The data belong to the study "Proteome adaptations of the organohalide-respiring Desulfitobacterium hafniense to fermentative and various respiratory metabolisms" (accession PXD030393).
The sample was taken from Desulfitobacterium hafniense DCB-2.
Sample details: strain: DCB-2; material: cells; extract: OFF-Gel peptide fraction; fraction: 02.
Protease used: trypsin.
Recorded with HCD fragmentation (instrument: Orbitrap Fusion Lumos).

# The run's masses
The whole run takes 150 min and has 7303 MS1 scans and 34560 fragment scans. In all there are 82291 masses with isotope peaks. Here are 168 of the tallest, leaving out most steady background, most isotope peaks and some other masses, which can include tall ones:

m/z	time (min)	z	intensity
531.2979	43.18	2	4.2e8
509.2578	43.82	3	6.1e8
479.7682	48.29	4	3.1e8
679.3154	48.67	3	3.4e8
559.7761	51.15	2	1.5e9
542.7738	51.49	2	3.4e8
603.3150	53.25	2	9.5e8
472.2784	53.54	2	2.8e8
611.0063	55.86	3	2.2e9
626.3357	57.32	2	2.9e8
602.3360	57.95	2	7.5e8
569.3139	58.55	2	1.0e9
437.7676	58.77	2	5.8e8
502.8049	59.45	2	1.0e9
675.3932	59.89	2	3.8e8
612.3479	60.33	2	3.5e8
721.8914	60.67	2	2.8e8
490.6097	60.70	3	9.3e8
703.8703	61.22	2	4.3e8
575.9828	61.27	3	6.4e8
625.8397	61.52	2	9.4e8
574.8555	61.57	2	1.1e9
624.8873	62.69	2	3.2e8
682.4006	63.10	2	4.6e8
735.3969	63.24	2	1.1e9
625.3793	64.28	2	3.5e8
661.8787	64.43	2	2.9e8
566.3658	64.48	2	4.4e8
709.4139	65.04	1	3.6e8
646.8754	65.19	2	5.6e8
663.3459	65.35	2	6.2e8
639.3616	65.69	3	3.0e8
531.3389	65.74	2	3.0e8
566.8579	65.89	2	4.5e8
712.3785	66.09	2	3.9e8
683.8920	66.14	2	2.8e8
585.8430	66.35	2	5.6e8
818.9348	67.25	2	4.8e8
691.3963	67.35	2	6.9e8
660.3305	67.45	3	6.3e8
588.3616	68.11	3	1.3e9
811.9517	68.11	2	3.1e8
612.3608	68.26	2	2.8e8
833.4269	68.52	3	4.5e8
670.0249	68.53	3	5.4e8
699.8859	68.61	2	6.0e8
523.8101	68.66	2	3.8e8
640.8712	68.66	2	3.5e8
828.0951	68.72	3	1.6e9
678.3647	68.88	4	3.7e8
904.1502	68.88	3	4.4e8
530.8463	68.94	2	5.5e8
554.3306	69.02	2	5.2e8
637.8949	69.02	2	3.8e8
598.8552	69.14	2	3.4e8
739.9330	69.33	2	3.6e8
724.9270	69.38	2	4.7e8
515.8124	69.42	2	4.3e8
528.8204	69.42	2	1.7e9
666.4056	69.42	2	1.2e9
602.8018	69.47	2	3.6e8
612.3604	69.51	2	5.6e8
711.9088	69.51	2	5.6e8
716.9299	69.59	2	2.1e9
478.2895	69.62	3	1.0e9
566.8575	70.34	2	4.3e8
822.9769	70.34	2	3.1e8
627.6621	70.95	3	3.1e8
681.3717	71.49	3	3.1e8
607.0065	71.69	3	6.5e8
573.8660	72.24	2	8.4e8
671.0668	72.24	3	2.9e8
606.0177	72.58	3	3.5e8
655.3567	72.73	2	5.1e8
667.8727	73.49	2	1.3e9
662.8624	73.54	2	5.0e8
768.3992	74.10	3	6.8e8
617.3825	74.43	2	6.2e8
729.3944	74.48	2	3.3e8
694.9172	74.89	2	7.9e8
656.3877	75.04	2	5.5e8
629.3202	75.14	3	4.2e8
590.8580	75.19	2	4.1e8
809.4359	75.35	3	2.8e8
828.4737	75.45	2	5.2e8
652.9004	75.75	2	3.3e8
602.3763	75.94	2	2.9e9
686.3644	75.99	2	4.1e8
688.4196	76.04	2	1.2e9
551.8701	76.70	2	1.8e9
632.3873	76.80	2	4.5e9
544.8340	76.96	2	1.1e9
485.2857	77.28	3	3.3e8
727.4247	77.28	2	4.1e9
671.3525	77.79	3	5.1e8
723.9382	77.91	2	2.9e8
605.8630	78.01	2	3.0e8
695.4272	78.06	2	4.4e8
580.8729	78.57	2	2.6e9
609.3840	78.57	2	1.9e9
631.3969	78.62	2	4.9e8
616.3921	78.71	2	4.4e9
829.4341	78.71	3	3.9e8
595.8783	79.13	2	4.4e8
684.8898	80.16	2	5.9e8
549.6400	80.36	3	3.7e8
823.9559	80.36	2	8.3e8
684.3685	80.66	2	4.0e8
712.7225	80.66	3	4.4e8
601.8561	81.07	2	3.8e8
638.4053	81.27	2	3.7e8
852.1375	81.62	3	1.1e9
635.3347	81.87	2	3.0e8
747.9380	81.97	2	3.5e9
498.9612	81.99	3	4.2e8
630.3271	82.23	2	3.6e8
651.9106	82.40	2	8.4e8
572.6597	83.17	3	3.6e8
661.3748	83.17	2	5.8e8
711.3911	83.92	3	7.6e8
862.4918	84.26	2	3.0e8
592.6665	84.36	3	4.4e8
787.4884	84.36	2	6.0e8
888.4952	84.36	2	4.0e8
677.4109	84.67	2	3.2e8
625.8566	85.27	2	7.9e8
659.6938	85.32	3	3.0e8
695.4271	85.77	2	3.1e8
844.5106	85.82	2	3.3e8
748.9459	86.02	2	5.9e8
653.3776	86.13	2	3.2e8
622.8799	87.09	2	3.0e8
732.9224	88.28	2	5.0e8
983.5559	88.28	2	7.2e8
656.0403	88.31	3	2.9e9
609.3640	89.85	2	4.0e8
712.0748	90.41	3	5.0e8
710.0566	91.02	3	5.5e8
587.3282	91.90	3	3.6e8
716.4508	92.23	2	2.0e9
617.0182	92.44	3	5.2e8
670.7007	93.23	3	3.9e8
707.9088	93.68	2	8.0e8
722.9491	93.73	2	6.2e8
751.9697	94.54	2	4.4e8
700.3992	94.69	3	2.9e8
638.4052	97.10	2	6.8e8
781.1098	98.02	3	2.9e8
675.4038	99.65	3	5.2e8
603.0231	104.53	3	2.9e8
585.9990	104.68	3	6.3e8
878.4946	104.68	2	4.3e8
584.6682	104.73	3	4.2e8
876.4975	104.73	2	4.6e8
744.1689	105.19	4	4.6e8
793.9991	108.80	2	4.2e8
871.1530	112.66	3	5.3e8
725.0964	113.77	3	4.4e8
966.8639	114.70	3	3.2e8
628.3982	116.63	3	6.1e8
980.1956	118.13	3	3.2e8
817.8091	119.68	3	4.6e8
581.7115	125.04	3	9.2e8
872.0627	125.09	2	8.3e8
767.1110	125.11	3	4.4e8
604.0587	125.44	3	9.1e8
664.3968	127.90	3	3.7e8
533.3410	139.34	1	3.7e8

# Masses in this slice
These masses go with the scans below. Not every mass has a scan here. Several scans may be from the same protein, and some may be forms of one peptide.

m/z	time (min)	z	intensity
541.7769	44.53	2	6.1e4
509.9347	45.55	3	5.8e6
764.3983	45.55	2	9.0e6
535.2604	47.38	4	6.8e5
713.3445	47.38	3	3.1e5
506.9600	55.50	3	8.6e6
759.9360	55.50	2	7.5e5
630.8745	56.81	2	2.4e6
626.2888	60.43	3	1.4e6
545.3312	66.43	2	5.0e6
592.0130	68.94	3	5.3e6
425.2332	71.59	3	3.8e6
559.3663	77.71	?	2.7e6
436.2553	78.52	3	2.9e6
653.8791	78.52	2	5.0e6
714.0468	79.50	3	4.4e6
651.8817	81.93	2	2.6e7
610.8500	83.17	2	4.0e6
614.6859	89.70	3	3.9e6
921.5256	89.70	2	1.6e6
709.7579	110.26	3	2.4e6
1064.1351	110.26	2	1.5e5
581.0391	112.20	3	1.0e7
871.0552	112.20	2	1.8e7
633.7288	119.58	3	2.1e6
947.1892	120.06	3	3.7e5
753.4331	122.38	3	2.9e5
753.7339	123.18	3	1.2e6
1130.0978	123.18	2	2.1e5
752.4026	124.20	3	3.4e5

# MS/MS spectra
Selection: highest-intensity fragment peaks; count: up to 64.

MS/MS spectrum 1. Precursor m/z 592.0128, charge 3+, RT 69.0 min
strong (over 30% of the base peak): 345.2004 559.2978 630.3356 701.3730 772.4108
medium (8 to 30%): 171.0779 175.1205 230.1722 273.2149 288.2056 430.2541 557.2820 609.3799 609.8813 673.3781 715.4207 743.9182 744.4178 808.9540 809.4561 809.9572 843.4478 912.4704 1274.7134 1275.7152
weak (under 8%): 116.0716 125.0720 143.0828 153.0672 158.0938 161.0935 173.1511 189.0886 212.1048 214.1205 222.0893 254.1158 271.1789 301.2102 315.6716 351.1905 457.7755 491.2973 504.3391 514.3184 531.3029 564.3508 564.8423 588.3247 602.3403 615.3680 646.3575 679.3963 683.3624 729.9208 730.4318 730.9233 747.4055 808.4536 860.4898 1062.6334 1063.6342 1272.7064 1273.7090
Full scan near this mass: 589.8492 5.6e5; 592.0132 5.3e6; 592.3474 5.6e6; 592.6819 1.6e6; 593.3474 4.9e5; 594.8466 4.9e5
Peak annotations: 158.0938 y1-NH3; 175.1205 y1; 230.1722 tag ion; 271.1789 y2-NH3; 288.2056 y2; 345.2004 b1; 457.7755 b4 2+; 514.3184 b5 2+; 557.2820 b3; 564.8423 b6 2+; 609.3799 y8 2+; 609.8813 y8 2+ isotope; 615.3680 b7 2+; 646.3575 y5; 679.3963 b8 2+; 715.4207 y10 2+; 743.9182 b9 2+; 744.4178 b9 2+ isotope; 747.4055 y6; 860.4898 y7
Peptide candidates: {"(+229.16)-DPDK(+229.16)LTTQELR": "99%"}

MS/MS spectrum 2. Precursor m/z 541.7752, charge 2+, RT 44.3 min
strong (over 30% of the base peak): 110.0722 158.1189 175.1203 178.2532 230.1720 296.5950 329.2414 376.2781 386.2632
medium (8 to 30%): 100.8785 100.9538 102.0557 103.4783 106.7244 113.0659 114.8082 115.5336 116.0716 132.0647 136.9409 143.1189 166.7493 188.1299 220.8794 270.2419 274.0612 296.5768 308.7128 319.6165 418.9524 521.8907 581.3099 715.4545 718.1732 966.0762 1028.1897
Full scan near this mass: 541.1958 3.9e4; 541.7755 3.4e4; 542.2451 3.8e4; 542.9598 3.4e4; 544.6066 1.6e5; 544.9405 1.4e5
Peak annotations: none
Peptide candidates: unidentified

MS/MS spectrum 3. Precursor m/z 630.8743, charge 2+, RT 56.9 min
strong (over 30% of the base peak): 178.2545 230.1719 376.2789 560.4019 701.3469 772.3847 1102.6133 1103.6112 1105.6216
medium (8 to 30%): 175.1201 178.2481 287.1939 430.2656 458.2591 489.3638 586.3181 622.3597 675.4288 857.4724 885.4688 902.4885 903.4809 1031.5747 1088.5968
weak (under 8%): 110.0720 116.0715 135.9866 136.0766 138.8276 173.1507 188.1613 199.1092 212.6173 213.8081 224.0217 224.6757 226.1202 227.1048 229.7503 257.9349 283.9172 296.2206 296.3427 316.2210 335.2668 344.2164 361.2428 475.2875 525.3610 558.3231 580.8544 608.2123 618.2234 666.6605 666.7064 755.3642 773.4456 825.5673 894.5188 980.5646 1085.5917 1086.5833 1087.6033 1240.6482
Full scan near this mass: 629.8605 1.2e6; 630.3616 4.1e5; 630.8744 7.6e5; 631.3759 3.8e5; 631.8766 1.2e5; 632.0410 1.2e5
Peak annotations: 230.1719 tag ion; 287.1939 b1; 316.2210 a2; 344.2164 b2; 376.2789 y1; 430.2656 a3; 458.2591 b3; 489.3638 y2; 558.3231 a4; 560.4019 y3; 586.3181 b4; 622.3597 prec-NH3 2+; 675.4288 y4; 701.3469 b5; 755.3642 b6-NH3; 772.3847 b6; 857.4724 a7; 885.4688 b7
Peptide candidates: {"(+229.16)-GGNQDALK(+229.16)": "99%"}

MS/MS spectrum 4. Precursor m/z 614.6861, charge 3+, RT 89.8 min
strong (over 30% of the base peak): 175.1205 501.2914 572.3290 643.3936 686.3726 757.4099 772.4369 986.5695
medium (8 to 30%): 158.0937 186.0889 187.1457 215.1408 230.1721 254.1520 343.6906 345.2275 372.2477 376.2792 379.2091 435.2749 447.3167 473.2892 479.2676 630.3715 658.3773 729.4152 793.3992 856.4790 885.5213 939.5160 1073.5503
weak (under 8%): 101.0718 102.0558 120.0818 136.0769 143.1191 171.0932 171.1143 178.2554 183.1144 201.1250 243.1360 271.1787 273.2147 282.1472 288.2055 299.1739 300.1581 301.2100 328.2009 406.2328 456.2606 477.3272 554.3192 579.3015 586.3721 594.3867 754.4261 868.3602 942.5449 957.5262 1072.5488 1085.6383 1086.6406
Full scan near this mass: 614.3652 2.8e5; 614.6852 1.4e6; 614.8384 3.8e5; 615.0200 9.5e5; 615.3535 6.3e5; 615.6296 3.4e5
Peak annotations: 101.0718 imm(Q); 102.0558 imm(E); 143.1191 internal AV-CO; 158.0937 y1-NH3; 171.1143 internal AV; 175.1205 y1; 183.1144 internal VT-H2O; 186.0889 internal AN; 187.1457 internal TI-CO; 201.1250 internal VT; 215.1408 internal TI; 230.1721 tag ion; 243.1360 internal IE; 271.1787 y2-NH3; 273.2147 a1; 282.1472 internal IEG-H2O; 288.2055 y2; 299.1739 internal GIQ; 300.1581 internal IEG; 301.2100 b1; 328.2009 y3-NH3; 345.2275 y3; 372.2477 b2; 456.2606 y4-NH3; 473.2892 y4; 501.2914 b3; 554.3192 b4-H2O; 572.3290 b4; 586.3721 y5; 643.3936 y6; 658.3773 a5; 686.3726 b5; 729.4152 a6; 754.4261 y7-H2O; 757.4099 b6; 772.4369 y7; 856.4790 b7; 885.5213 y8; 939.5160 b8-H2O; 957.5262 b8; 986.5695 y9; 1085.6383 y10; 1086.6406 y10 isotope
Peptide candidates: {"(+229.16)-AAEANAVTIEGIQGLR": "99%"}

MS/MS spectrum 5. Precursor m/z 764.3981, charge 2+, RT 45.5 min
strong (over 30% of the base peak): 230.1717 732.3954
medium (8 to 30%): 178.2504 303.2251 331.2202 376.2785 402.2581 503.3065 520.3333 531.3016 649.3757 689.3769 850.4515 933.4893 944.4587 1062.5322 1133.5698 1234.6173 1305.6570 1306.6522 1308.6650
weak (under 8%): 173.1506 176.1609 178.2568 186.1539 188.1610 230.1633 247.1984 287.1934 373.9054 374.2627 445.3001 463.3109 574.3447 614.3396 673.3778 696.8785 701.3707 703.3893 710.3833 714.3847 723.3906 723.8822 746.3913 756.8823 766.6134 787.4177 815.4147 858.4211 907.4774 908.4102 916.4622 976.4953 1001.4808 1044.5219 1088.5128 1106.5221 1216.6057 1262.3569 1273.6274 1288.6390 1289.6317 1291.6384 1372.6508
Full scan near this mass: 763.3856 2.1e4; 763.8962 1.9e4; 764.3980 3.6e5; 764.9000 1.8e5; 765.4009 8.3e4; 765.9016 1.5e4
Peak annotations: 230.1717 tag ion; 303.2251 a1; 331.2202 b1; 374.2627 a2; 376.2785 y1; 402.2581 b2; 445.3001 y2-H2O; 463.3109 y2; 503.3065 a3; 520.3333 y3; 531.3016 b3; 614.3396 b4-CH4SO; 649.3757 y4; 701.3707 b5-CH4SO; 732.3954 prec-CH4SO 2+; 746.3913 y5-NH3; 815.4147 b6-CH4SO; 850.4515 y6; 933.4893 y7-CH4SO; 944.4587 b7-CH4SO; 1001.4808 b8-CH4SO; 1062.5322 y8-CH4SO; 1088.5128 b9-CH4SO; 1133.5698 y9-CH4SO
Peptide candidates: {"(+229.16)-TAEM(+15.99)SNEGSK(+229.16)": "99%"}

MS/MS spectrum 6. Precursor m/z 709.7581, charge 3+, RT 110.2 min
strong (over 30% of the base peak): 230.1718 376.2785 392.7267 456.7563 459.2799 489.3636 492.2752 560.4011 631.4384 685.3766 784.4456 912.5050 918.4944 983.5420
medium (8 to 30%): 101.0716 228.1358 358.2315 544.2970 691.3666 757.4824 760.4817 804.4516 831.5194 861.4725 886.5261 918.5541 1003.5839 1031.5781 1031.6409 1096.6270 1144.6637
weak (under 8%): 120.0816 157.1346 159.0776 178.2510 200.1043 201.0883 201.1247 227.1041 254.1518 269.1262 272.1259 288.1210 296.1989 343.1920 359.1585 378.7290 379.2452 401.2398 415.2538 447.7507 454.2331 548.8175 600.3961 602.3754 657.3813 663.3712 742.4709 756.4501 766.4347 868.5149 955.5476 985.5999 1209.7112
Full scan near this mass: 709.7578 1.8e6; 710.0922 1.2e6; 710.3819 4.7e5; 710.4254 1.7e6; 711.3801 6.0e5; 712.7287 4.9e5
Peak annotations: 101.0716 imm(Q); 159.0776 internal SA; 200.1043 internal QA; 201.0883 internal AE; 201.1247 internal LS; 227.1041 internal PE; 228.1358 internal VQ; 230.1718 tag ion; 272.1259 internal AEA; 288.1210 internal SAE; 358.2315 b1; 359.1585 internal SAEA; 376.2785 y1; 454.2331 internal PEVQ; 459.2799 b2; 489.3636 y2; 560.4011 y3; 631.4384 y4; 657.3813 a4; 685.3766 b4; 742.4709 y5-H2O; 756.4501 a5; 760.4817 y5; 766.4347 b5-H2O; 784.4456 b5; 831.5194 y6; 912.5050 b6; 918.5541 y7; 955.5476 a7; 983.5420 b7; 1031.6409 y8; 1096.6270 b8; 1209.7112 b9
Peptide candidates: {"(+229.16)-QTPEVQAILSAEAAIK(+229.16)": "99%"}

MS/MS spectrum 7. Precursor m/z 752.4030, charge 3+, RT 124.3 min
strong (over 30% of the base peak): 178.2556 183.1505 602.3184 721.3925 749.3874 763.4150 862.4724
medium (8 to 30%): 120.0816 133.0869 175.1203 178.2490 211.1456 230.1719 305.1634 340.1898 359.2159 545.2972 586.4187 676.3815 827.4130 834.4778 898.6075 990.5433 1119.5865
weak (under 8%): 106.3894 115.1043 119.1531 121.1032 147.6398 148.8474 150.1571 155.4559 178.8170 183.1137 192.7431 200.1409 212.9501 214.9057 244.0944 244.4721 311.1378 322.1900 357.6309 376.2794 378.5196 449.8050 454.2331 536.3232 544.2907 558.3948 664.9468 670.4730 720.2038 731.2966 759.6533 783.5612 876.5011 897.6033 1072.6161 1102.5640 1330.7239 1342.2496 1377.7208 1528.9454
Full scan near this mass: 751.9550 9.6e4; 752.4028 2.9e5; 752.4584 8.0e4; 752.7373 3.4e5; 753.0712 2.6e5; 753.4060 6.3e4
Peak annotations: 120.0816 imm(F); 175.1203 y1; 230.1719 tag ion; 305.1634 y2-NH3; 322.1900 y2; 340.1898 internal PIE; 359.2159 b1; 454.2331 internal PIEN; 536.3232 y4; 545.2972 b2; 602.3184 b3; 676.3815 y6-CH4SO; 721.3925 a4; 749.3874 b4; 763.4150 y7-CH4SO; 827.4130 y7; 834.4778 a5; 862.4724 b5; 876.5011 y8-CH4SO; 990.5433 y9-CH4SO; 1072.6161 b7; 1119.5865 y10-CH4SO
Peptide candidates: {"(+229.16)-EWGFLPIENISGM(+15.99)TLFR": "99%"}

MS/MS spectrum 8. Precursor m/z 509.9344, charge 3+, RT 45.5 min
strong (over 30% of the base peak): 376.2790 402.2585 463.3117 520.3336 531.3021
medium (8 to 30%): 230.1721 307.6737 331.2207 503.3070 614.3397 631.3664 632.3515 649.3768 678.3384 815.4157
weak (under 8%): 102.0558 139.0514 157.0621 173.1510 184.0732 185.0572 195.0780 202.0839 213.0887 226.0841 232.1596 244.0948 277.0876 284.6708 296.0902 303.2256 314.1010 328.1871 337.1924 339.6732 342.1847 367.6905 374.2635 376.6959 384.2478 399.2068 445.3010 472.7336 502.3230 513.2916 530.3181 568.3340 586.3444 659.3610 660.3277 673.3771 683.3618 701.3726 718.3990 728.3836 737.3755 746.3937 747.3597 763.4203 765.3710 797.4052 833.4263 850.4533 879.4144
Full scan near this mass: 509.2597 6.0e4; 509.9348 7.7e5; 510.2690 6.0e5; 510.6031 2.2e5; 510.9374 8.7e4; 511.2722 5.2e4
Same neutral mass as scan 5, at another charge and at about the same time. Shared peaks include scan 5's b1, b2, b3, y1, y2, y3, y4 and y6.
Peak annotations: 102.0558 imm(E); 184.0732 internal SN-H2O; 202.0839 internal SN; 226.0841 internal NE-H2O; 230.1721 tag ion; 232.1596 y2 2+; 244.0948 internal NE; 277.0876 internal EM(+15.99); 303.2256 a1; 331.2207 b1; 374.2635 a2; 376.2790 y1; 384.2478 b2-H2O; 402.2585 b2; 445.3010 y2-H2O; 463.3117 y2; 502.3230 y3-H2O; 503.3070 a3; 513.2916 b3-H2O; 520.3336 y3; 531.3021 b3; 614.3397 b4-CH4SO; 631.3664 y4-H2O; 632.3515 y4-NH3; 649.3768 y4; 660.3277 b4-H2O; 678.3384 b4; 701.3726 b5-CH4SO; 737.3755 a5; 746.3937 y5-NH3; 747.3597 b5-H2O; 763.4203 y5; 765.3710 b5; 815.4157 b6-CH4SO; 833.4263 y6-NH3; 850.4533 y6; 879.4144 b6
Peptide candidates: {"(+229.16)-TAEM(+15.99)SNEGSK(+229.16)": "99%"}

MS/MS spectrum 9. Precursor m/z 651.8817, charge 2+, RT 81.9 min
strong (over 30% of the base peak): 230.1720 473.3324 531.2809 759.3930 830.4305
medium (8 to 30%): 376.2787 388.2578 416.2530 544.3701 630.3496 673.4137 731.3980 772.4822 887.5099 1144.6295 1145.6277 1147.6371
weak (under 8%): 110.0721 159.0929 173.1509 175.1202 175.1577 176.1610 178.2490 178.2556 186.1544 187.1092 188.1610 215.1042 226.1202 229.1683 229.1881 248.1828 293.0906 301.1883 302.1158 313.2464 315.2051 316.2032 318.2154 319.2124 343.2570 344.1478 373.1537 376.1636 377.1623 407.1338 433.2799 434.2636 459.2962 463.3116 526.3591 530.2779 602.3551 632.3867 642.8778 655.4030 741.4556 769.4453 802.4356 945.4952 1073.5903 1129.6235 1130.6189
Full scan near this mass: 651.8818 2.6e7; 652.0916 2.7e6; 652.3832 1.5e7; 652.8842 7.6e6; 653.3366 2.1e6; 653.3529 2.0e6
Peak annotations: 159.0929 imm(W); 187.1092 internal DV-CO; 215.1042 internal DV; 230.1720 tag ion; 344.1478 internal DVE; 376.2787 y1; 388.2578 a1; 416.2530 b1; 473.3324 y2; 526.3591 y3-H2O; 531.2809 b2; 544.3701 y3; 602.3551 a3; 630.3496 b3; 642.8778 prec-H2O 2+; 655.4030 y4-H2O; 673.4137 y4; 731.3980 a4; 759.3930 b4; 772.4822 y5; 802.4356 a5; 830.4305 b5; 887.5099 y6
Peptide candidates: {"(+229.16)-WDVEAPK(+229.16)": "99%"}

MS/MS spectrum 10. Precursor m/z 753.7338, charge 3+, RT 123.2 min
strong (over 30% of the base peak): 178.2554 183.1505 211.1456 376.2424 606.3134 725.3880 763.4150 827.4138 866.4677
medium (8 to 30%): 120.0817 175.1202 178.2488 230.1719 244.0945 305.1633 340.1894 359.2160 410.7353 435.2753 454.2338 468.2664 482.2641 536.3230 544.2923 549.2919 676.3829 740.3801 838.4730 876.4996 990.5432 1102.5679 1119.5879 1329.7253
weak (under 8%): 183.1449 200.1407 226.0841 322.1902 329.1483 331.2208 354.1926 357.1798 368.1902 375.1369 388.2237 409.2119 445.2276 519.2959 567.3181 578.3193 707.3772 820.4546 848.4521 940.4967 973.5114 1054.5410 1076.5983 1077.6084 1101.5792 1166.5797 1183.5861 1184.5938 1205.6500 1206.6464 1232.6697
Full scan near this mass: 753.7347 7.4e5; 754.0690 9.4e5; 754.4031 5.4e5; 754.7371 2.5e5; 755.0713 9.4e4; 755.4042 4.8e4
Relative to scan 7, this peptide measures about 3.99 Da heavier. Recurring here: that scan's b1, y1, y2, y4 and y7. Moved by the same mass: that scan's b2 to 549.2919, b3 to 606.3134, b5 to 866.4677, b7 to 1076.5983.
Peak annotations: 120.0817 imm(F); 175.1202 y1; 230.1719 tag ion; 305.1633 y2-NH3; 322.1902 y2; 331.2208 a1; 340.1894 internal PIE; 357.1798 internal IEN; 359.2160 b1; 435.2753 y3; 454.2338 internal PIEN; 519.2959 y4-NH3; 536.3230 y4; 549.2919 b2; 567.3181 internal PIENI; 578.3193 a3; 606.3134 b3; 676.3829 y6-CH4SO; 740.3801 y6; 763.4150 y7-CH4SO; 827.4138 y7; 838.4730 a5; 848.4521 b5-H2O; 866.4677 b5; 876.4996 y8-CH4SO; 940.4967 y8; 990.5432 y9-CH4SO; 1054.5410 y9; 1076.5983 b7; 1077.6084 b7 isotope; 1119.5879 y10-CH4SO; 1183.5861 y10; 1205.6500 b8; 1232.6697 y11-CH4SO; 1329.7253 y12-CH4SO
Peptide candidates: {"(+229.16)-EW(+3.99)GFLPIENISGM(+15.99)TLFR": "90%"}

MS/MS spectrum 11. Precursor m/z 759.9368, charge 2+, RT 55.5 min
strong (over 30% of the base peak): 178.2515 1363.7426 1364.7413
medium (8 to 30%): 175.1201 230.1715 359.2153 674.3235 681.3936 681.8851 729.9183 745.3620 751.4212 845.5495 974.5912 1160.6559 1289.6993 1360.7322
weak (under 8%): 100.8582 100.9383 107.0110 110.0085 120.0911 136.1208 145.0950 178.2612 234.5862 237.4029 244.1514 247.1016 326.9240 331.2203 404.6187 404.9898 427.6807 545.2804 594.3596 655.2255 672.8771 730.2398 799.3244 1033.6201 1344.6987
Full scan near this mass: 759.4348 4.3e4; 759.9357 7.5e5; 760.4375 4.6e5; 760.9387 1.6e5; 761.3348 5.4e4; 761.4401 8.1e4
Peak annotations: 175.1201 y1; 230.1715 tag ion; 331.2203 a1; 359.2153 b1; 545.2804 b3; 672.8771 b8 2+; 674.3235 b4; 745.3620 b5; 751.4212 prec-NH3 2+; 845.5495 y5; 974.5912 y6; 1160.6559 y8
Peptide candidates: {"(+229.16)-EGEEALK(+229.16)ER": "98%"}

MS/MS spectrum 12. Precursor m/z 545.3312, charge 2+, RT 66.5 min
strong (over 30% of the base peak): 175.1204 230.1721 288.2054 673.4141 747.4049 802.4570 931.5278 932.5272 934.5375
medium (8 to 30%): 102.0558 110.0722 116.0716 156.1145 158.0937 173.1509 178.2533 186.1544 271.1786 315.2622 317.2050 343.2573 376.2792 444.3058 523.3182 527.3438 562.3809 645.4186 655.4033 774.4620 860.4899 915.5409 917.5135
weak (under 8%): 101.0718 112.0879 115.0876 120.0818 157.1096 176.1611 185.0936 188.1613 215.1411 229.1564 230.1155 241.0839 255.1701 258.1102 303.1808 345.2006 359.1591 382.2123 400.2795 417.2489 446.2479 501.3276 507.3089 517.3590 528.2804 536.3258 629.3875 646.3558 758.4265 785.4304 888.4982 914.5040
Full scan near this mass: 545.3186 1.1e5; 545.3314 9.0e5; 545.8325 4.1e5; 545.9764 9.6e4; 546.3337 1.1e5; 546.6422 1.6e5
Compared with scan 1, the neutral mass is about 684.37 Da lighter. Shared peaks include scan 1's y1, y2, y5 and y6.
Peak annotations: 101.0718 imm(Q); 102.0558 imm(E); 112.0879 imm(R-NH3); 157.1096 y1-H2O; 158.0937 y1-NH3; 175.1204 y1; 230.1155 internal TQ; 230.1721 tag ion; 258.1102 internal QE; 271.1786 y2-NH3; 288.2054 y2; 315.2622 a1; 343.2573 b1; 359.1591 internal TQE; 417.2489 y3; 444.3058 b2; 517.3590 a3; 527.3438 b3-H2O; 528.2804 y4-NH3; 536.3258 prec-H2O 2+; 645.4186 a4; 646.3558 y5; 655.4033 b4-H2O; 673.4141 b4; 747.4049 y6; 774.4620 a5; 785.4304 b5-NH3; 802.4570 b5; 915.5409 b6
Peptide candidates: {"(+229.16)-LTTQELR": "60%"}

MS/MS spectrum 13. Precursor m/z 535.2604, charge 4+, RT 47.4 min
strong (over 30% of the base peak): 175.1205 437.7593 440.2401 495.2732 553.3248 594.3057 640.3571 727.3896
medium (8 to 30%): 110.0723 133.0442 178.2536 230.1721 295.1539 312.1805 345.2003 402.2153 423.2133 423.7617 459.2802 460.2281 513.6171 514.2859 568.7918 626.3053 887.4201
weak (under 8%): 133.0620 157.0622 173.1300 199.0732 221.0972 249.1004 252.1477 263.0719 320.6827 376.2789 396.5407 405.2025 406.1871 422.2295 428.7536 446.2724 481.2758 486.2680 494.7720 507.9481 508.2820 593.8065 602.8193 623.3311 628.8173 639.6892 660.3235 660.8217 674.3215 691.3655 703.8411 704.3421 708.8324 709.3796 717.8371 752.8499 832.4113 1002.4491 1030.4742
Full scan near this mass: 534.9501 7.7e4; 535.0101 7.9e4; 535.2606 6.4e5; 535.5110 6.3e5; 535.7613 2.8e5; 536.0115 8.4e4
Peak annotations: 110.0723 imm(H); 133.0442 imm(C(cam)); 175.1205 y1; 230.1721 tag ion; 263.0719 internal DM(+15.99); 295.1539 y2-NH3; 312.1805 y2; 320.6827 y5 2+; 345.2003 b1; 422.2295 y3-H2O; 423.2133 y3-NH3; 428.7536 b4-H2O 2+; 437.7593 b4 2+; 440.2401 y3; 460.2281 b2; 486.2680 b5-H2O 2+; 495.2732 b5 2+; 553.3248 y4; 568.7918 b6 2+; 623.3311 y5-NH3; 626.3053 b7 2+; 640.3571 y5; 709.3796 y6-H2O; 727.3896 y6; 887.4201 y7; 1002.4491 y8
Peptide candidates: {"(+229.16)-DDGK(+229.16)DM(+15.99)DC(+57.02)SSLQHR": "99%"}

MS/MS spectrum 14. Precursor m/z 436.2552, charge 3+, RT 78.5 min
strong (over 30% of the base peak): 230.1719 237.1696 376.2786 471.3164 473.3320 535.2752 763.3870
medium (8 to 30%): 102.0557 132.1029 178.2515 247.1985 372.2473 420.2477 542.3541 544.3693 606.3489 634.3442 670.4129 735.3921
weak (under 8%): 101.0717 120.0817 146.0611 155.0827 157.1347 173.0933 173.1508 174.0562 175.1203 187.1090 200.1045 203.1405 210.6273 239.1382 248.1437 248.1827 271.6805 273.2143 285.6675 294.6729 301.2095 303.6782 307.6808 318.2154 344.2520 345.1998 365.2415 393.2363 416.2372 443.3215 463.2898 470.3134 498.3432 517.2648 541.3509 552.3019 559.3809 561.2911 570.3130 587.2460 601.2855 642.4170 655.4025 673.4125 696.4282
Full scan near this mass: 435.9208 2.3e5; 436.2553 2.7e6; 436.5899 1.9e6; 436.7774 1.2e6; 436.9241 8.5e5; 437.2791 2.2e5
Compared with scan 9, the neutral mass is about 3.99 Da heavier. Recurring here: that scan's y1, y2, y3 and y4. Shifted by that mass: that scan's b1 to 420.2477, b2 to 535.2752, b3 to 634.3442, b4 to 763.3870.
Peak annotations: 102.0557 imm(E); 230.1719 tag ion; 237.1696 y2 2+; 376.2786 y1; 420.2477 b1; 473.3320 y2; 517.2648 b2-H2O; 535.2752 b2; 544.3693 y3; 606.3489 a3; 634.3442 b3; 655.4025 y4-H2O; 673.4125 y4; 735.3921 a4; 763.3870 b4
Peptide candidates: {"(+229.16)-W(+3.99)DVEAPK(+229.16)": "90%"}

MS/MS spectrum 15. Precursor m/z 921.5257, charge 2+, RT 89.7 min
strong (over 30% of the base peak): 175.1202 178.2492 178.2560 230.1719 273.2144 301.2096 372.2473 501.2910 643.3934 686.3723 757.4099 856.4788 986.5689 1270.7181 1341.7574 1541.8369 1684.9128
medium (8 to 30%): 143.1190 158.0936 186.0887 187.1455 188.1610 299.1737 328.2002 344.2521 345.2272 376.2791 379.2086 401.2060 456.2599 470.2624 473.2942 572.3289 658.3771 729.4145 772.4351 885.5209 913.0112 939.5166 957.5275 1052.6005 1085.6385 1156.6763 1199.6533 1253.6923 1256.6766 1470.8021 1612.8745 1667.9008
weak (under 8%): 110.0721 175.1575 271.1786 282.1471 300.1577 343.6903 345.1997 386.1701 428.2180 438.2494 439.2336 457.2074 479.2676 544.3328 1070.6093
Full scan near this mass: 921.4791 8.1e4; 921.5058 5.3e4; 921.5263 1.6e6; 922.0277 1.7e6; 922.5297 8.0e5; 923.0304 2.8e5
The same neutral mass as scan 4, in a different charge state and at about the same time. Shared peaks include that scan's b8, y1, y3, y6, y7, y8, y9 and y10.
Peak annotations: 158.0936 y1-NH3; 175.1202 y1; 186.0887 internal AN; 230.1719 tag ion; 271.1786 y2-NH3; 273.2144 a1; 282.1471 internal IEG-H2O; 299.1737 internal GIQ; 300.1577 internal IEG; 301.2096 b1; 328.2002 y3-NH3; 344.2521 a2; 345.2272 y3; 372.2473 b2; 386.1701 internal AEAN; 401.2060 internal TIEG; 428.2180 internal EGIQ; 456.2599 y4-NH3; 473.2942 a3; 501.2910 b3; 544.3328 a4; 572.3289 b4; 643.3934 y6; 658.3771 a5; 686.3723 b5; 729.4145 a6; 757.4099 b6; 772.4351 y7; 856.4788 b7; 885.5209 y8; 913.0112 prec-NH3 2+; 939.5166 b8-H2O; 957.5275 b8; 986.5689 y9; 1052.6005 b9-H2O; 1070.6093 b9; 1085.6385 y10; 1156.6763 y11; 1199.6533 b10; 1253.6923 y12-NH3; 1256.6766 b11; 1270.7181 y12; 1341.7574 y13; 1470.8021 y14; 1541.8369 y15
Peptide candidates: {"(+229.16)-AAEANAVTIEGIQGLR": "99%"}

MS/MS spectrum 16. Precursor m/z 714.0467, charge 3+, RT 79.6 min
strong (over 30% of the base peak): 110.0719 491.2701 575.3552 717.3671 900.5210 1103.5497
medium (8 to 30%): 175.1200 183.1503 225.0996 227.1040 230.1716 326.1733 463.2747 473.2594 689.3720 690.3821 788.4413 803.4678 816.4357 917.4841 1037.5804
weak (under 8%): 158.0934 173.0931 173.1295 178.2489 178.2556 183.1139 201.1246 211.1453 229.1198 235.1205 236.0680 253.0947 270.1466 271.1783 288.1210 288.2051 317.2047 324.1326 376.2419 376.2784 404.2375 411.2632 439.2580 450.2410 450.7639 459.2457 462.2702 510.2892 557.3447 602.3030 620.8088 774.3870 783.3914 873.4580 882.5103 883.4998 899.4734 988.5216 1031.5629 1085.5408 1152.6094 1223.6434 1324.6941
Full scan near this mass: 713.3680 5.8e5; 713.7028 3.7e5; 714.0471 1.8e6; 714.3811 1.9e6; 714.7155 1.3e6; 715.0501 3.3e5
Peak annotations: 110.0719 imm(H); 158.0934 y1-NH3; 173.0931 internal TA; 173.1295 internal VT-CO; 175.1200 y1; 183.1139 internal VT-H2O; 183.1503 internal PI-CO; 201.1246 internal VT; 211.1453 internal PI; 225.0996 internal DH-CO; 227.1040 internal PE; 229.1198 internal EV; 230.1716 tag ion; 235.1205 internal HP; 253.0947 internal DH; 271.1783 y2-NH3; 288.1210 internal TAD; 288.2051 y2; 317.2047 b1; 324.1326 internal ADH; 326.1733 internal PEV; 376.2419 a2; 404.2375 b2; 439.2580 internal PIDL; 450.7639 y8 2+; 462.2702 y4; 463.2747 a3; 473.2594 b3-H2O; 491.2701 b3; 510.2892 y9-H2O 2+; 557.3447 y5-H2O; 575.3552 y5; 620.8088 b10 2+; 689.3720 a5; 690.3821 y6; 717.3671 b5; 774.3870 b13-H2O 2+; 783.3914 b13 2+; 788.4413 a6; 803.4678 y7; 816.4357 b6; 882.5103 y8-H2O; 883.4998 y8-NH3; 899.4734 b7-H2O; 900.5210 y8; 917.4841 b7; 988.5216 b8; 1037.5804 y9; 1085.5408 b9-H2O; 1103.5497 b9; 1152.6094 y10; 1223.6434 y11; 1324.6941 y12
Peptide candidates: {"(+229.16)-SSSPEVTADHPIDLSSIR": "99%"}

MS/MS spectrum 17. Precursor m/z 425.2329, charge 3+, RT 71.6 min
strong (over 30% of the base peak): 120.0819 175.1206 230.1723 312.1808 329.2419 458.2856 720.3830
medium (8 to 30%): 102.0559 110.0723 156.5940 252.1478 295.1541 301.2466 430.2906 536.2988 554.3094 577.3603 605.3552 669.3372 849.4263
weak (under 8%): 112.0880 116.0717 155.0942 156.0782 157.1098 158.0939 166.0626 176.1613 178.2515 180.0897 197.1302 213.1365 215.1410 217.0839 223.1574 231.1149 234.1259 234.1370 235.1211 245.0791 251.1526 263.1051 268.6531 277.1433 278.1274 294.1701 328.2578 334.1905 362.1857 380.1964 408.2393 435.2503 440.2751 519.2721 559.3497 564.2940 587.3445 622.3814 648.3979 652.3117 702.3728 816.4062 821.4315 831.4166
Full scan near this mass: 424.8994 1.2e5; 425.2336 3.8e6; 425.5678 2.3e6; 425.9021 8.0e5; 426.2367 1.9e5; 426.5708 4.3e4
Peak annotations: 102.0559 imm(E); 110.0723 imm(H); 112.0880 imm(R-NH3); 120.0819 imm(F); 156.5940 y2 2+; 157.1098 y1-H2O; 158.0939 y1-NH3; 175.1206 y1; 213.1365 y3 2+; 217.0839 internal DE-CO; 223.1574 internal LH-CO; 230.1723 tag ion; 245.0791 internal DE; 251.1526 internal LH; 263.1051 internal FD; 268.6531 y4-H2O 2+; 294.1701 y2-H2O; 295.1541 y2-NH3; 301.2466 a1; 312.1808 y2; 329.2419 b1; 362.1857 internal ELH-H2O; 380.1964 internal ELH; 408.2393 y3-NH3; 430.2906 a2; 440.2751 b2-H2O; 458.2856 b2; 536.2988 y4-H2O; 554.3094 y4; 577.3603 a3; 587.3445 b3-H2O; 605.3552 b3; 652.3117 y5-NH3; 669.3372 y5; 702.3728 b4-H2O; 720.3830 b4; 816.4062 y6; 821.4315 a5; 831.4166 b5-H2O; 849.4263 b5
Peptide candidates: {"(+229.16)-VEFDELHR": "99%"}

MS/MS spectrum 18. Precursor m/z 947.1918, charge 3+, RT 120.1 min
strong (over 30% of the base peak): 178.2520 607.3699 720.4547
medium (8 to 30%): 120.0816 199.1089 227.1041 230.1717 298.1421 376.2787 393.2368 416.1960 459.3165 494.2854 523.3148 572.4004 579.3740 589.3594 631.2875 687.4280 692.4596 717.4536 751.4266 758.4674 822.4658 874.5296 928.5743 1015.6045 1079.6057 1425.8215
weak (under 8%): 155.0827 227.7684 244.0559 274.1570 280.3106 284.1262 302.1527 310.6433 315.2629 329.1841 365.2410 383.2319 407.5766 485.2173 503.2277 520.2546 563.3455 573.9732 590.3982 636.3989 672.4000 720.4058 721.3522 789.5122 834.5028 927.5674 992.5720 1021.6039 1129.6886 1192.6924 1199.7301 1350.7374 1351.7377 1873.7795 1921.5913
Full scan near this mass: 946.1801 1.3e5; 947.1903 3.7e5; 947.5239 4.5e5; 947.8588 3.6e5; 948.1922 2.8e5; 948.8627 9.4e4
Peak annotations: 120.0816 imm(F); 155.0827 internal PG; 199.1089 internal PE-CO; 227.1041 internal PE; 230.1717 tag ion; 298.1421 internal PEA; 302.1527 internal PGF; 329.1841 internal ALSG; 365.2410 a1; 376.2787 y1; 393.2368 b1; 416.1960 internal PGFN; 459.3165 y2-CH4SO; 494.2854 b2; 503.2277 internal PGFNS; 523.3148 y2; 572.4004 y3-CH4SO; 579.3740 a3; 589.3594 b3-H2O; 607.3699 b3; 631.2875 internal PGFNSQ; 636.3989 y3; 687.4280 y4-CH4SO; 692.4596 a4; 720.4547 b4; 751.4266 y4; 758.4674 y5-CH4SO; 822.4658 y5; 874.5296 b6; 928.5743 y7-CH4SO; 992.5720 y7; 1015.6045 y8-CH4SO; 1021.6039 b7; 1079.6057 y8; 1192.6924 y9; 1199.7301 y10-CH4SO; 1350.7374 b10; 1425.8215 y12-CH4SO
Peptide candidates: {"(+229.16)-YTLIPGFNSQPEALSGIADLM(+15.99)K(+229.16)": "99%"}

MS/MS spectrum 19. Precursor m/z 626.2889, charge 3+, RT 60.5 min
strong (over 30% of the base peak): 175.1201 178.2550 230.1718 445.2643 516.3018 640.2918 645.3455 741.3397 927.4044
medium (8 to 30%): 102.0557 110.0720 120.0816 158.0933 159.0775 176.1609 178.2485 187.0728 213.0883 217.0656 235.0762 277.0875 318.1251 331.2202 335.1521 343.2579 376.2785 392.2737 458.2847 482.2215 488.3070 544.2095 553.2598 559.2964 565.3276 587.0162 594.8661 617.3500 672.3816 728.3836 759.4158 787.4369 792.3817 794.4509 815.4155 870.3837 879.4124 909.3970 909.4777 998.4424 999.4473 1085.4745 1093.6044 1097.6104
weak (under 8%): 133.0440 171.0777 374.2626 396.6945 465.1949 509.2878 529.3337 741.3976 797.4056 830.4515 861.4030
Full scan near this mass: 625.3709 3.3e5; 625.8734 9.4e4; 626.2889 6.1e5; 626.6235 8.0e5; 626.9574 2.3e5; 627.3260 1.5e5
Peak annotations: 102.0557 imm(E); 120.0816 imm(F); 133.0440 imm(C(cam)); 158.0933 y1-NH3; 159.0775 internal SA; 175.1201 y1; 187.0728 internal GE; 217.0656 internal M(+15.99)S-H2O; 230.1718 tag ion; 235.0762 internal M(+15.99)S; 277.0875 internal EM(+15.99); 318.1251 y2-NH3; 331.2202 b1; 335.1521 y2; 445.2643 b2; 465.1949 y3-NH3; 482.2215 y3; 488.3070 a3; 516.3018 b3; 553.2598 y4; 617.3500 a4; 640.2918 y5; 645.3455 b4; 728.3836 b5-CH4SO; 741.3397 y6; 792.3817 b5; 815.4155 b6-CH4SO; 861.4030 b6-H2O; 870.3837 y7; 879.4124 b6; 909.3970 y8-H2O; 927.4044 y8; 998.4424 y9; 999.4473 y9 isotope; 1085.4745 y10
Peptide candidates: {"(+229.16)-TNAEM(+15.99)SAGETSAFC(+57.02)R": "99%"}

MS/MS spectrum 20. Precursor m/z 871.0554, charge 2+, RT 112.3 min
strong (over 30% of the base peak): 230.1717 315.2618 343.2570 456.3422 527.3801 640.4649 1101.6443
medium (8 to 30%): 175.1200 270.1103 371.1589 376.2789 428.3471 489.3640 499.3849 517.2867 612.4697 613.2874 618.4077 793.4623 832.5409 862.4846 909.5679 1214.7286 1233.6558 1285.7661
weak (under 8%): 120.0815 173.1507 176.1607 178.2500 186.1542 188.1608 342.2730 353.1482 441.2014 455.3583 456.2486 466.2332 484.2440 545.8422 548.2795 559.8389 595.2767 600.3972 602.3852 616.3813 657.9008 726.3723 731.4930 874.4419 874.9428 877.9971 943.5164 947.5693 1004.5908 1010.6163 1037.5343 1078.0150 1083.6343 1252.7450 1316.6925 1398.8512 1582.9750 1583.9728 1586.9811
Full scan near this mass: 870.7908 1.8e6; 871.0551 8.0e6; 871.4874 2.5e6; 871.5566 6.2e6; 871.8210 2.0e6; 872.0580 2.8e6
Peak annotations: 230.1717 tag ion; 270.1103 internal PGD; 315.2618 a1; 343.2570 b1; 371.1589 internal PGDT; 376.2789 y1; 428.3471 a2; 456.3422 b2; 484.2440 internal PGDTI; 489.3640 y2; 499.3849 a3; 527.3801 b3; 600.3972 y3-H2O; 612.4697 a4; 613.2874 internal PGDTIE; 618.4077 y3; 640.4649 b4; 731.4930 y4; 832.5409 y5; 909.5679 b7; 947.5693 y6; 1004.5908 y7; 1010.6163 b8; 1083.6343 y8-H2O; 1101.6443 y8; 1214.7286 y9; 1252.7450 b10; 1285.7661 y10; 1398.8512 y11
Peptide candidates: {"(+229.16)-LIALPGDTIEIK(+229.16)": "99%"}

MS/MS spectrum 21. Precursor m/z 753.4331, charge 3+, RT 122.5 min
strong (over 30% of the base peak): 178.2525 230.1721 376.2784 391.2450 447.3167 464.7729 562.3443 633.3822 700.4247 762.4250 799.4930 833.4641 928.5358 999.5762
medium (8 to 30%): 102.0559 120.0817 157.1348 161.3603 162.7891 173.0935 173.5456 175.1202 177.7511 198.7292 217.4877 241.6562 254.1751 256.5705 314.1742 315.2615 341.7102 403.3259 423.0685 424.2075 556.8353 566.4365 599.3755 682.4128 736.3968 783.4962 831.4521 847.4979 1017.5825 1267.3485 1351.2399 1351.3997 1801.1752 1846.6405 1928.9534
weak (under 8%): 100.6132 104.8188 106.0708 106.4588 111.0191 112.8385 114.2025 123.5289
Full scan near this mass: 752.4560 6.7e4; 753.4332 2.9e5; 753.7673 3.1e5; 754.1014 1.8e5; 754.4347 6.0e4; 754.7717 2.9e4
Peak annotations: 102.0559 imm(E); 230.1721 tag ion; 314.1742 internal EAL; 376.2784 y1; 447.3167 y2; 464.7729 y7-H2O 2+; 562.3443 y3; 599.3755 b4; 633.3822 y4; 682.4128 b5-H2O; 700.4247 b5; 762.4250 y5; 799.4930 b6; 833.4641 y6; 928.5358 b7; 999.5762 b8; 1017.5825 y8
Peptide candidates: {"(+229.16)-VGNVTVEALEAIAEADAK(+229.16)": "99%"}

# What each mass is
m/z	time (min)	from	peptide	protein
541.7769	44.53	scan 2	unassigned	-
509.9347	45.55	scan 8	(+229.16)-TAEM(+15.99)SNEGSK(+229.16)	nitrite reductase (cytochrome; ammonia-forming) (B8FUH1)
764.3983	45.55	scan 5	(+229.16)-TAEM(+15.99)SNEGSK(+229.16)	nitrite reductase (cytochrome; ammonia-forming) (B8FUH1)
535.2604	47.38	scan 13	(+229.16)-DDGK(+229.16)DM(+15.99)DC(+57.02)SSLQHR	ABC transporter related (B8G1N5)
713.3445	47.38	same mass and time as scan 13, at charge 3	(+229.16)-DDGK(+229.16)DM(+15.99)DC(+57.02)SSLQHR	ABC transporter related (B8G1N5)
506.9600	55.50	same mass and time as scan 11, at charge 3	(+229.16)-EGEEALK(+229.16)ER	nitrite reductase (cytochrome; ammonia-forming) (B8FUH1)
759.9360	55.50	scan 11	(+229.16)-EGEEALK(+229.16)ER	nitrite reductase (cytochrome; ammonia-forming) (B8FUH1)
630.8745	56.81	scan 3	(+229.16)-GGNQDALK(+229.16)	nitrite reductase (cytochrome; ammonia-forming) (B8FUH1)
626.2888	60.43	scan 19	(+229.16)-TNAEM(+15.99)SAGETSAFC(+57.02)R	Mg chelatase, subunit ChlI (B8FRI9)
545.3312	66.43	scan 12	(+229.16)-LTTQELR (uncertain)	nitrite reductase (cytochrome; ammonia-forming) (B8FUH1), if the peptide is right
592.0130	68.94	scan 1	(+229.16)-DPDK(+229.16)LTTQELR	nitrite reductase (cytochrome; ammonia-forming) (B8FUH1)
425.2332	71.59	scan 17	(+229.16)-VEFDELHR	Mg chelatase, subunit ChlI (B8FRI9)
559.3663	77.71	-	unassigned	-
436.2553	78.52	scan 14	(+229.16)-W(+3.99)DVEAPK(+229.16)	nitrite reductase (cytochrome; ammonia-forming) (B8FUH1)
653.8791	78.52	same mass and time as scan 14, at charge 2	(+229.16)-W(+3.99)DVEAPK(+229.16)	nitrite reductase (cytochrome; ammonia-forming) (B8FUH1)
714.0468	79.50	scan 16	(+229.16)-SSSPEVTADHPIDLSSIR	Mg chelatase, subunit ChlI (B8FRI9)
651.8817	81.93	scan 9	(+229.16)-WDVEAPK(+229.16)	nitrite reductase (cytochrome; ammonia-forming) (B8FUH1)
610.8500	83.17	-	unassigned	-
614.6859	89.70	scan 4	(+229.16)-AAEANAVTIEGIQGLR	ABC transporter related (B8G1N5)
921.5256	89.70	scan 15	(+229.16)-AAEANAVTIEGIQGLR	ABC transporter related (B8G1N5)
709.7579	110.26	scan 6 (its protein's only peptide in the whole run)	(+229.16)-QTPEVQAILSAEAAIK(+229.16)	Uncharacterized protein (B8FVM3) (rests on one peptide)
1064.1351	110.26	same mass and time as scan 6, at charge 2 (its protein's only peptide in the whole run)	(+229.16)-QTPEVQAILSAEAAIK(+229.16)	Uncharacterized protein (B8FVM3) (rests on one peptide)
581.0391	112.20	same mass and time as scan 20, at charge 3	(+229.16)-LIALPGDTIEIK(+229.16)	Signal peptidase I (B8FWD6)
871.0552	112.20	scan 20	(+229.16)-LIALPGDTIEIK(+229.16)	Signal peptidase I (B8FWD6)
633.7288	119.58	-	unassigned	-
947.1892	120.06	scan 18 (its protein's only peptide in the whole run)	(+229.16)-YTLIPGFNSQPEALSGIADLM(+15.99)K(+229.16)	Glycyl-radical enzyme activating protein family (B8G189) (rests on one peptide)
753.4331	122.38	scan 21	(+229.16)-VGNVTVEALEAIAEADAK(+229.16)	nitrite reductase (cytochrome; ammonia-forming) (B8FUH1)
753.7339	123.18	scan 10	(+229.16)-EW(+3.99)GFLPIENISGM(+15.99)TLFR	Signal peptidase I (B8FWD6)
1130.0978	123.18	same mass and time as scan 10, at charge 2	(+229.16)-EW(+3.99)GFLPIENISGM(+15.99)TLFR	Signal peptidase I (B8FWD6)
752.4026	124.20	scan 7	(+229.16)-EWGFLPIENISGM(+15.99)TLFR	Signal peptidase I (B8FWD6)

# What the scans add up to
- Scans 1, 3, 5, 8, 9, 11, 14 and 21: 6 peptides of nitrite reductase (cytochrome; ammonia-forming) (Dhaf_4234, B8FUH1). These scans cover residues 48-57, 178-188, 302-310, 325-350 and 410-416 of its 434 residues. Scan 12 may belong here too.
- Scans 4, 13 and 15: 2 peptides of ABC transporter related (Dhaf_0341, B8G1N5). These scans cover residues 203-218 and 333-346 of its 592 residues.
- Scans 7, 10 and 20: 2 peptides of Signal peptidase I (Dhaf_2722, B8FWD6). These scans cover residues 102-113 and 162-178 of its 189 residues.
- Scans 16, 17 and 19: 3 peptides of Mg chelatase, subunit ChlI (Dhaf_3733, B8FRI9). These scans cover residues 180-197, 394-401 and 431-445 of its 507 residues.